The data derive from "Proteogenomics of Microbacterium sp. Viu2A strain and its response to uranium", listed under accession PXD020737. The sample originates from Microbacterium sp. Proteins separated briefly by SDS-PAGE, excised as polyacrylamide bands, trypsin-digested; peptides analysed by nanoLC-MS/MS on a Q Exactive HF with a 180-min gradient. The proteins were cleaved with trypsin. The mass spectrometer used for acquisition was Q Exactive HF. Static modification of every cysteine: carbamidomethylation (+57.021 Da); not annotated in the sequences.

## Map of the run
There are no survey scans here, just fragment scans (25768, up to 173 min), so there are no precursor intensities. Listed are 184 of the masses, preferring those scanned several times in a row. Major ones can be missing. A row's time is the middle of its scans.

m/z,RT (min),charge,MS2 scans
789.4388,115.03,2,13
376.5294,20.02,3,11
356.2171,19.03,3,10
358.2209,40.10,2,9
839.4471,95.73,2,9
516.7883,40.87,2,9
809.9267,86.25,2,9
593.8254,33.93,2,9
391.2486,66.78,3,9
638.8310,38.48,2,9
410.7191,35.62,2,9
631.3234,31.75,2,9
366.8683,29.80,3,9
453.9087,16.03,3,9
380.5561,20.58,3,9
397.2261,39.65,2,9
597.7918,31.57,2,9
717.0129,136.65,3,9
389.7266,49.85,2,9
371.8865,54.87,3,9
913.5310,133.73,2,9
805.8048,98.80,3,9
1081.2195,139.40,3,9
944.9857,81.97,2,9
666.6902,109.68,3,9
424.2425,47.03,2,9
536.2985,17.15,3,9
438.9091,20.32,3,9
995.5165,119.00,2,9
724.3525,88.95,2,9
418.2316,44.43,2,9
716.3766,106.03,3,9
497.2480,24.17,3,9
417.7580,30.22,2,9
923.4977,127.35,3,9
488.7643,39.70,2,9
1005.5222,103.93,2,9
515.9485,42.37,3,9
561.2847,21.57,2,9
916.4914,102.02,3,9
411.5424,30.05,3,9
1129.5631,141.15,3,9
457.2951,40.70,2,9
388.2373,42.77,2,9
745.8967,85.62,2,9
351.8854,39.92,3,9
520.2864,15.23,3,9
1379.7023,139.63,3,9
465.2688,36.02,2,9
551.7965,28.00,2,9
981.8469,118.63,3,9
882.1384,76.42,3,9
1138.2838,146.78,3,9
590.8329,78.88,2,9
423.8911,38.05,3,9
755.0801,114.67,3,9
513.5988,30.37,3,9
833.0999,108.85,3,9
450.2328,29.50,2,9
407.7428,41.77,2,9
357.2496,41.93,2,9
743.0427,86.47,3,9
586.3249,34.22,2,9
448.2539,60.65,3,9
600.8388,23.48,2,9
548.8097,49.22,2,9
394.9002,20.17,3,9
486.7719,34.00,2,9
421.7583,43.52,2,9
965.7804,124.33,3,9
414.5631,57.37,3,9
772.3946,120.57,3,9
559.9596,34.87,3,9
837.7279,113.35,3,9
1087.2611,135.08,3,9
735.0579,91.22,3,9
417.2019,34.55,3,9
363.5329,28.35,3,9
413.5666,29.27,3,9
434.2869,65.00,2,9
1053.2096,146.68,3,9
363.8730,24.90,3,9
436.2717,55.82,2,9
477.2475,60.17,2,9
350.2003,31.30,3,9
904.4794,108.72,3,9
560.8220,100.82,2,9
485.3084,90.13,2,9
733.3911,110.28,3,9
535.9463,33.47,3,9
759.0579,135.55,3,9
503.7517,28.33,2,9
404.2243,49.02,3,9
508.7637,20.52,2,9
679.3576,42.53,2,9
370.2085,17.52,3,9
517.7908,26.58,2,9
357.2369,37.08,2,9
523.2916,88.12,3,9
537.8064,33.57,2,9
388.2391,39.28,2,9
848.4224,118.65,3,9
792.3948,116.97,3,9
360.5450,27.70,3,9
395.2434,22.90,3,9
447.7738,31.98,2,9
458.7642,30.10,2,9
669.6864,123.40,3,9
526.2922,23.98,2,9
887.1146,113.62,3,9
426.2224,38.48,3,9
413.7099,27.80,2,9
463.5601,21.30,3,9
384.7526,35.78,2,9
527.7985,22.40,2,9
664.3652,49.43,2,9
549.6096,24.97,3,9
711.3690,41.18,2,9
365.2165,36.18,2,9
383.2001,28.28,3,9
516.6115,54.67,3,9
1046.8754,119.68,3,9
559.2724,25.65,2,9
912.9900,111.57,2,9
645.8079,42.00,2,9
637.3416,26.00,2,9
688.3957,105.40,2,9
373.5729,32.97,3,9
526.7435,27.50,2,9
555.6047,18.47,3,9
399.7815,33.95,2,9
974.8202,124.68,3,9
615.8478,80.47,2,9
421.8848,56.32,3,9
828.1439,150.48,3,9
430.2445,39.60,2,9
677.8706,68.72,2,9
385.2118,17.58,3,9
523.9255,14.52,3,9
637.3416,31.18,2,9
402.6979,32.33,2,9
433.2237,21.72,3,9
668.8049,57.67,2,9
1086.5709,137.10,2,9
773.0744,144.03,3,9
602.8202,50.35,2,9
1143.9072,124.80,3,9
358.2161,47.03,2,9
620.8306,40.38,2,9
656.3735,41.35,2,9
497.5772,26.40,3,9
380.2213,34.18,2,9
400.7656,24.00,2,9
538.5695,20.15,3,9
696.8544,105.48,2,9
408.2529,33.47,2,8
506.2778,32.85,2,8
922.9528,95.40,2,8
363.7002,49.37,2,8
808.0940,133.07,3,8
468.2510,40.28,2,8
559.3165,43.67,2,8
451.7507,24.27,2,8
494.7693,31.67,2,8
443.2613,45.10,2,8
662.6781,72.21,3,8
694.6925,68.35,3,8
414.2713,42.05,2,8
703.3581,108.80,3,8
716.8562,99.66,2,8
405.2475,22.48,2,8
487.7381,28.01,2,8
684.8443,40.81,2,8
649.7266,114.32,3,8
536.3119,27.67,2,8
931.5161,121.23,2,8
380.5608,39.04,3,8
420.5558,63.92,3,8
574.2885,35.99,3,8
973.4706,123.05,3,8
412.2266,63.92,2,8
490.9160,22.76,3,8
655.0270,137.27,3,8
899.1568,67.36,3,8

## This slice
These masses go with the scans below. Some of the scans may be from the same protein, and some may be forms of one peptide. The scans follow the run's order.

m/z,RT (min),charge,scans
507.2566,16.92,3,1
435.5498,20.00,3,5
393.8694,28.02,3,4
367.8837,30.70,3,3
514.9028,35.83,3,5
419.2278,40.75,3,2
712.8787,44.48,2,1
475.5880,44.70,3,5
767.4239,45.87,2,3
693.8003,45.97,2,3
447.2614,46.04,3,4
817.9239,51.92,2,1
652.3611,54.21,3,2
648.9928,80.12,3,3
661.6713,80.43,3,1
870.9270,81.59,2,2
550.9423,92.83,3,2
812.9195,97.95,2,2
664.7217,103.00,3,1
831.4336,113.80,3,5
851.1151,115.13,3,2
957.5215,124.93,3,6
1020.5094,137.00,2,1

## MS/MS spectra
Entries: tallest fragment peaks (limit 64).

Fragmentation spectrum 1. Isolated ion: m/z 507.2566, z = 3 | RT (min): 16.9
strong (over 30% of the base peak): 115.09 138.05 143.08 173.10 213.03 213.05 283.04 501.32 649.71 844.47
Shortlist:
- AALDSAM(+15.99)TGNAPTRK (0.60)
Peaks accounted for: 115.09: a2 | 143.08: b2 | 501.32: y4 | 844.47: y8

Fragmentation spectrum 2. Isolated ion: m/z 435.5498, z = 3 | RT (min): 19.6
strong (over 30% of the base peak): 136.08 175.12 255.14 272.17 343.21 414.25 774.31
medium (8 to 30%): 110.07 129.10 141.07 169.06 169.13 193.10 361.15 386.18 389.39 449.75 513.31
Shortlist: not identified

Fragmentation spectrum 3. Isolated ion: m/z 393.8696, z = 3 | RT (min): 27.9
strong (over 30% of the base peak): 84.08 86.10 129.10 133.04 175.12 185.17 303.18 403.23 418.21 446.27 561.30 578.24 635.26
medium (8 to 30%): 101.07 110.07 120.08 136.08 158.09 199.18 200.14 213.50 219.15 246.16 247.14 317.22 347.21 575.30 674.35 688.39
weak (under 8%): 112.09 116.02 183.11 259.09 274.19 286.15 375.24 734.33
Shortlist:
- AKFVVGCDGAR (0.98)
Peaks accounted for: 84.08: K-NH3 immonium | 112.09: R-NH3 immonium | 120.08: F immonium | 133.04: C(cam) immonium | 158.09: y1-NH3 | 175.12: y1 | 183.11: b2-NH3 | 200.14: b2 | 219.15: FV-CO internal | 246.16: y2 | 247.14: FV internal | 286.15: y3-NH3 | 303.18: y3 | 347.21: b3 | 375.24: KFV internal | 403.23: FVVG internal | 418.21: y4 | 446.27: b4 | 578.24: y5 | 635.26: y6 | 734.33: y7

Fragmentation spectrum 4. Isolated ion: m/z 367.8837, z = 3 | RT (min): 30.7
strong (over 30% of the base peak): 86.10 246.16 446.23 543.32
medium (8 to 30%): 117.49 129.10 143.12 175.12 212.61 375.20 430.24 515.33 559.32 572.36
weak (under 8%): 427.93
Shortlist:
- TRATILAEAR (0.99)
Peaks accounted for: 86.10: L/I immonium | 175.12: y1 | 246.16: y2 | 375.20: y3 | 430.24: b4 | 446.23: y4 | 515.33: a5 | 543.32: b5 | 559.32: y5

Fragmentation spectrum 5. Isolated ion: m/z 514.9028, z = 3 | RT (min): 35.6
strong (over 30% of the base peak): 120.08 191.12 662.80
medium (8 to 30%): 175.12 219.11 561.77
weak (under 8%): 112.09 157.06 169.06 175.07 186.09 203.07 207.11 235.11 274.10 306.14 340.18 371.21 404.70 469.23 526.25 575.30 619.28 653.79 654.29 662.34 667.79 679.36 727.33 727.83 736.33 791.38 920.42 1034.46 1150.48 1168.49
Shortlist:
- AFSDANEESGFGRR (0.99)
Peaks accounted for: 112.09: R-NH3 immonium | 120.08: F immonium | 175.07: SD-CO internal | 175.12: y1 | 186.09: AN internal | 191.12: a2 | 203.07: SD internal | 207.11: FS-CO internal | 219.11: b2 | 235.11: FS internal | 274.10: SDA internal | 306.14: b3 | 340.18: y6^2 | 371.21: y3-NH3 | 404.70: y7^2 | 469.23: y8^2 | 526.25: y9^2 | 561.77: y10^2 | 575.30: y5-NH3 | 619.28: y11^2 | 653.79: y12-H2O^2 | 654.29: y12-NH3^2 | 662.34: y6-NH3 | 662.80: y12^2 | 679.36: y6 | 727.33: y13-H2O^2 | 727.83: y13-H2O^2 iso1 | 736.33: y13^2 | 791.38: y7-NH3 | 920.42: y8-NH3 | 1034.46: y9-NH3

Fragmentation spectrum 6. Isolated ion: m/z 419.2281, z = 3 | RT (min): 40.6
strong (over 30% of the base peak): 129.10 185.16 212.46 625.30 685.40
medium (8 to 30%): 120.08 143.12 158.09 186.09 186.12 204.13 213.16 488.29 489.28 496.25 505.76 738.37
Shortlist:
- LYNAYKEAVGK (0.60)
Peaks accounted for: 129.10: y1-H2O | 186.12: y2-H2O | 204.13: y2 | 625.30: b5

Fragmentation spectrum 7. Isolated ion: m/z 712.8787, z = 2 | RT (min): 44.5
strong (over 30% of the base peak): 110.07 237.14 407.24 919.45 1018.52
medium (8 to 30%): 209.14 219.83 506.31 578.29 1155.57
Shortlist:
- GLVHVSTDQEALR (0.90)
Peaks accounted for: 110.07: H immonium | 209.14: VH-CO internal | 237.14: VH internal | 407.24: b4 | 506.31: b5 | 578.29: y10^2 | 919.45: y8 | 1018.52: y9 | 1155.57: y10

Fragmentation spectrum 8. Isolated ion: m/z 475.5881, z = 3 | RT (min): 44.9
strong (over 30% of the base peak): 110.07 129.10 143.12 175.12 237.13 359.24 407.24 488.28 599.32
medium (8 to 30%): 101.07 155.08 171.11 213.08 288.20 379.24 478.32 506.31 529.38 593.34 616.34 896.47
Shortlist:
- GLVHVSTDQEALR (0.99)
Peaks accounted for: 101.07: Q immonium | 110.07: H immonium | 143.12: a2 | 171.11: b2 | 175.12: y1 | 237.13: VH internal | 288.20: y2 | 359.24: y3 | 379.24: a4 | 407.24: b4 | 488.28: y4 | 506.31: b5 | 593.34: b6 | 599.32: y5-NH3 | 616.34: y5

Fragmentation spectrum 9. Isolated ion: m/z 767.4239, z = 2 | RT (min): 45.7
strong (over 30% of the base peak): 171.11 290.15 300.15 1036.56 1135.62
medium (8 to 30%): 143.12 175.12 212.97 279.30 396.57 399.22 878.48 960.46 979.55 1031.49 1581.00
Shortlist:
- GLEVVGTGYRVQQK (0.90)
Peaks accounted for: 143.12: a2 | 171.11: b2 | 300.15: b3 | 399.22: b4 | 878.48: y7 | 1036.56: y9 | 1135.62: y10

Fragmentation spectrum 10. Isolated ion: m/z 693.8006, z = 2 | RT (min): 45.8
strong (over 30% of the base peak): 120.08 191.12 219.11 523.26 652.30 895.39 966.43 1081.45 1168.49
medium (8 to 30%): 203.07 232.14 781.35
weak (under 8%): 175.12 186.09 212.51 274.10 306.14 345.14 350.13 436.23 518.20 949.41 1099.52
Against scan 5, this peptide measures about 156.10 Da lighter. Shared peaks include that scan's b2, b3 and y1. Shifted by that mass: that scan's y6 to 523.26 (y5 here).
Shortlist:
- AFSDANEESGFGR (0.99)
Peaks accounted for: 120.08: F immonium | 175.12: y1 | 186.09: AN internal | 191.12: a2 | 203.07: SD internal | 219.11: b2 | 232.14: y2 | 274.10: SDA internal | 306.14: b3 | 350.13: FSD internal | 436.23: y4 | 523.26: y5 | 652.30: y6 | 781.35: y7 | 895.39: y8 | 966.43: y9 | 1081.45: y10 | 1168.49: y11

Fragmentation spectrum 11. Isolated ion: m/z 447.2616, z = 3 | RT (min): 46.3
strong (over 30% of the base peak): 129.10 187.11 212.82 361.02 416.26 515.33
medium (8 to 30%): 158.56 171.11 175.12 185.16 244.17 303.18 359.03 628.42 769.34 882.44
Shortlist:
- TPDGKNVLVIGAR (0.90)
Peaks accounted for: 171.11: a2 | 175.12: y1 | 303.18: y3 | 416.26: y4 | 515.33: y5 | 628.42: y6

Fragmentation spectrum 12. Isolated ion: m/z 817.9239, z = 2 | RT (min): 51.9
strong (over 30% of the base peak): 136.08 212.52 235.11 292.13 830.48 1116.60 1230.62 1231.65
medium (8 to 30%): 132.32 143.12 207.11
Shortlist:
- YAGIDGEVPRTESLK (0.90)
Peaks accounted for: 136.08: Y immonium | 207.11: a2 | 235.11: b2 | 292.13: b3 | 830.48: y7 | 1230.62: y11

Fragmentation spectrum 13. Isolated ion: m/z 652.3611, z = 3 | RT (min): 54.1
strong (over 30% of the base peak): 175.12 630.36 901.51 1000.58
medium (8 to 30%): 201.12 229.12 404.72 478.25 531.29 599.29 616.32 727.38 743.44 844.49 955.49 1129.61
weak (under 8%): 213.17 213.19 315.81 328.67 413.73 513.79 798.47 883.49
Shortlist:
- AGGRQEKVEVGTIVQLDR (0.99)
Peaks accounted for: 175.12: y1 | 201.12: VE-CO internal | 229.12: VE internal | 404.72: b8-H2O^2 | 413.73: b8^2 | 478.25: b9^2 | 531.29: y4 | 599.29: b6 | 630.36: y5 | 727.38: b7 | 743.44: y6 | 844.49: y7 | 883.49: y8-H2O | 901.51: y8 | 955.49: b9 | 1000.58: y9 | 1129.61: y10

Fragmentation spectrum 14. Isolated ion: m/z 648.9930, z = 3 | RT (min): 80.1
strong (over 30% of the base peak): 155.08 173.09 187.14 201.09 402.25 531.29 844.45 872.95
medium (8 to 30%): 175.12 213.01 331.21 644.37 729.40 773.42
Shortlist:
- AESAESAREAVAELEAGVR (0.99)
Peaks accounted for: 173.09: a2 | 175.12: y1 | 201.09: b2 | 331.21: y3 | 402.25: y4 | 531.29: y5 | 644.37: y6 | 729.40: y14^2 | 773.42: y7 | 844.45: y8 | 872.95: y17^2

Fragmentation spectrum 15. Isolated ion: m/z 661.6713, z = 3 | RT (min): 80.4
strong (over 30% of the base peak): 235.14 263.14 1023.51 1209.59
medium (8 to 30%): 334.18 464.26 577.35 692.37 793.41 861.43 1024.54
Shortlist:
- VYAAGPSKWTETDIFAAR (0.90)
Peaks accounted for: 235.14: a2 | 263.14: b2 | 334.18: b3 | 464.26: y4 | 577.35: y5 | 692.37: y6 | 793.41: y7 | 1023.51: y9 | 1209.59: y10

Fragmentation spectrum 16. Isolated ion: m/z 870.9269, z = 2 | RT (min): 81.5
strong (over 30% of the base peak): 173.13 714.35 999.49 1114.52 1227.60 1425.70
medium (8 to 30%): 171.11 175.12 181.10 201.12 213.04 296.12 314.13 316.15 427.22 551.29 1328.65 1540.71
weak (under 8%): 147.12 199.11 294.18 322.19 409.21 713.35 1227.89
Shortlist:
- TVDPTLDEGVYTQFR (0.80)
- SIDPTLDEGVYTQFR (0.10)
Peaks accounted for, assuming the first: 171.11: PT-CO internal | 173.13: a2 | 175.12: y1 | 181.10: PT-H2O internal | 199.11: PT internal | 201.12: b2 | 296.12: DPT-H2O internal | 314.13: DPT internal | 316.15: b3 | 322.19: y2 | 427.22: y7-NH3^2 | 551.29: y4 | 713.35: y12^2 | 714.35: y5 | 999.49: y8 | 1114.52: y9 | 1227.60: y10 | 1328.65: y11 | 1425.70: y12 | 1540.71: y13

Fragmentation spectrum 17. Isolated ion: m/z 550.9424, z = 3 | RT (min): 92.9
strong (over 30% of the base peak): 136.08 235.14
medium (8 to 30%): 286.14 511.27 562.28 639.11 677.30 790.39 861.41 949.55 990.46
Shortlist:
- YVDGILEALDYSHR (0.90)
Peaks accounted for: 136.08: Y immonium | 235.14: a2 | 286.14: DGI internal | 562.28: y4 | 677.30: y5 | 790.39: b7 | 861.41: y7 | 990.46: y8

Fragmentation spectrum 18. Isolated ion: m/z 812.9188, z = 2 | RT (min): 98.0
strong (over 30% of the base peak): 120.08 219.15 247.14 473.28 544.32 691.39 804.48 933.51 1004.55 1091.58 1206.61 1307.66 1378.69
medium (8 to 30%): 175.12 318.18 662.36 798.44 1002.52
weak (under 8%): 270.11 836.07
Shortlist:
- VFATDSAELFAGAGLR (0.99)
Peaks accounted for: 120.08: F immonium | 175.12: y1 | 219.15: a2 | 247.14: b2 | 318.18: b3 | 473.28: y5 | 544.32: y6 | 691.39: y7 | 804.48: y8 | 933.51: y9 | 1004.55: y10 | 1091.58: y11 | 1206.61: y12 | 1307.66: y13 | 1378.69: y14

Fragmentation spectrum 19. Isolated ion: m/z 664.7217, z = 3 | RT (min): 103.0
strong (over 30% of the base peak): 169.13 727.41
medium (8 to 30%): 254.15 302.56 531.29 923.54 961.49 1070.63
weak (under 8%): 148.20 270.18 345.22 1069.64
Shortlist:
- GTLLKDIISAGPVPVADAVR (0.60)
Peaks accounted for: 254.15: b3-H2O | 345.22: y3 | 531.29: y5 | 727.41: y7 | 923.54: y9 | 1069.64: b11

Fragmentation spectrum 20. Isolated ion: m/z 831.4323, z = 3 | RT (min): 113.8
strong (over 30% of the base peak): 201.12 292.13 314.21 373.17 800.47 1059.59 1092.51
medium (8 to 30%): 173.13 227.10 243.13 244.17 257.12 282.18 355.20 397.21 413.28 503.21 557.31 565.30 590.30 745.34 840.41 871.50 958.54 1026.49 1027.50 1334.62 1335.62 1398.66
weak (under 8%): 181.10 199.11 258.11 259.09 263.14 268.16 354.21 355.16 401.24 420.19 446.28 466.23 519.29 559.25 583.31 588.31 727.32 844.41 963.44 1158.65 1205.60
Shortlist:
- AVYQQPFEEIEVTSAPALFQPK (0.99)
Peaks accounted for: 244.17: y2 | 282.18: PAL internal | 354.21: y3-H2O | 355.20: y3-NH3 | 420.19: YQQ internal | 503.21: PFEE internal | 519.29: y4 | 557.31: PALFQ internal | 590.30: b5 | 745.34: PFEEIE internal | 800.47: y7 | 871.50: y8 | 958.54: y9 | 963.44: b8 | 1059.59: y10 | 1092.51: b9 | 1158.65: y11 | 1205.60: b10 | 1334.62: b11 | 1335.62: b11 iso1
Apparently also in the isolation window: SILVVPLGESVPDEQKEIWPEQ, 3+, precursor 831.44. Ions: 201.12: b2 | 314.21: b3 | 373.17: y3 | 413.28: b4 | 559.25: y4 | 1398.66: y11

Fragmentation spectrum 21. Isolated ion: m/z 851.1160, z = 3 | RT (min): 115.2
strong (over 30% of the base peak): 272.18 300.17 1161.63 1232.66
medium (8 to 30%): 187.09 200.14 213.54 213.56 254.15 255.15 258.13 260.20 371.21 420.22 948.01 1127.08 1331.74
Shortlist:
- WIAWTPVPDDRAALANAIQSDLK (0.60)
Peaks accounted for: 258.13: AW internal | 260.20: y2 | 272.18: a2 | 300.17: b2 | 371.21: b3

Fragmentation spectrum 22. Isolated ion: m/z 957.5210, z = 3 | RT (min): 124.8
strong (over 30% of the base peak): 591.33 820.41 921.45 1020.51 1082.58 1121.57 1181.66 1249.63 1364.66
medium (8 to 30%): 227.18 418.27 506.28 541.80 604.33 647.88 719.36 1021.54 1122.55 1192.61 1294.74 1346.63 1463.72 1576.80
Shortlist:
- AAQGEKIELAAVLLVDGATVTTDADSLAK (0.99)
Peaks accounted for: 227.18: LL internal | 418.27: y4 | 506.28: b10^2 | 541.80: b11^2 | 591.33: b12^2 | 604.33: y6 | 647.88: b13^2 | 719.36: y7 | 820.41: y8 | 921.45: y9 | 1020.51: y10 | 1082.58: b11 | 1121.57: y11 | 1181.66: b12 | 1192.61: y12 | 1249.63: y13 | 1294.74: b13 | 1346.63: y14-H2O | 1364.66: y14 | 1463.72: y15 | 1576.80: y16

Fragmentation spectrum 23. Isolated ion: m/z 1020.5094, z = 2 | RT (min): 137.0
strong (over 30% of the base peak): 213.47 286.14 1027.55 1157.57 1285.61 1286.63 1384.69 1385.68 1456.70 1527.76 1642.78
Shortlist:
- GIDIDAAVEEIYFGQFPR (0.60)
Peaks accounted for: 286.14: b3 | 1027.55: y8 | 1285.61: y10 | 1384.69: y11

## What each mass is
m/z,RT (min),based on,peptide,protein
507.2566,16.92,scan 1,AALDSAM(+15.99)TGNAPTRK (uncertain),"non-specific serine/threonine protein kinase (A0A4Y4B0H0), if the peptide is right"
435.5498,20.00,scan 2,unassigned,-
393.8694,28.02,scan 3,AKFVVGCDGAR,3-hydroxybenzoate 4-monooxygenase (A0AAD3ZYF2)
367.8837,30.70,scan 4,TRATILAEAR,TetR/AcrR family transcriptional regulator (A0AAJ5VBY1)
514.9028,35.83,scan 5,AFSDANEESGFGRR,Cytochrome bc1 complex Rieske iron-sulfur subunit (A0AAD3X840)
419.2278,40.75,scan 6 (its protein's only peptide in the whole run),LYNAYKEAVGK (uncertain),"Uncharacterized protein (A0A147FB81), if the peptide is right (rests on one peptide)"
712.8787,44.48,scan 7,GLVHVSTDQEALR,tyrS
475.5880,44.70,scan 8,GLVHVSTDQEALR,tyrS
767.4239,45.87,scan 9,GLEVVGTGYRVQQK,rplF
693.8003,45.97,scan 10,AFSDANEESGFGR,Cytochrome bc1 complex Rieske iron-sulfur subunit (A0AAD3X840)
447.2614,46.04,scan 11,TPDGKNVLVIGAR,Purine-nucleoside phosphorylase (A0ACD4BA13)
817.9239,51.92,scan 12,YAGIDGEVPRTESLK,Phosphoglyceromutase (A0ACD4B3T7)
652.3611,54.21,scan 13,AGGRQEKVEVGTIVQLDR,rplU
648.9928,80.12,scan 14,AESAESAREAVAELEAGVR,Phospho-sugar mutase (A0ACD4B9X1)
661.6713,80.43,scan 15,VYAAGPSKWTETDIFAAR,3-hydroxybenzoate 4-monooxygenase (A0AAD3ZYF2)
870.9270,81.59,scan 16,TVDPTLDEGVYTQFR (uncertain),-
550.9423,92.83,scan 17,YVDGILEALDYSHR,non-specific serine/threonine protein kinase (A0A4Y4B0H0)
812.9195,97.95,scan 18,VFATDSAELFAGAGLR,Phospho-sugar mutase (A0ACD4B9X1)
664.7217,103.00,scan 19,GTLLKDIISAGPVPVADAVR (uncertain),"non-specific serine/threonine protein kinase (A0A4Y4B0H0), if the peptide is right"
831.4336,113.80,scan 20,AVYQQPFEEIEVTSAPALFQPK,3-hydroxybenzoate 4-monooxygenase (A0AAD3ZYF2)
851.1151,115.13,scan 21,WIAWTPVPDDRAALANAIQSDLK (uncertain),"ABC transporter substrate-binding protein (A0ACD4BA90), if the peptide is right"
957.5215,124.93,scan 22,AAQGEKIELAAVLLVDGATVTTDADSLAK,rplU
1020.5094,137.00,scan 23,GIDIDAAVEEIYFGQFPR (uncertain),"ABC transporter substrate-binding protein (A0ACD4BA90), if the peptide is right"

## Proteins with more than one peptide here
- Scans 3, 15 and 20: 3 peptides of 3-hydroxybenzoate 4-monooxygenase (F6W70_14600, A0AAD3ZYF2, Microbacterium maritypicum). These scans cover residues 199-209, 532-553 and 565-582 of its 623 residues.
- Scans 5 and 10: 2 peptides of Cytochrome bc1 complex Rieske iron-sulfur subunit (F6W70_10195, A0AAD3X840, Microbacterium maritypicum). These scans cover residues 141-154 of its 358 residues.
- Scans 13 and 22: 2 peptides of 50S ribosomal protein L21 (rplU, A0ACD4BAA8, Microbacterium maritypicum). These scans cover residues 8-25 and 28-56 of its 102 residues.
- Scans 14 and 18: 2 peptides of Phospho-sugar mutase (NMQ05_06335, A0ACD4B9X1, Microbacterium maritypicum). These scans cover residues 108-123 and 531-549 of its 556 residues.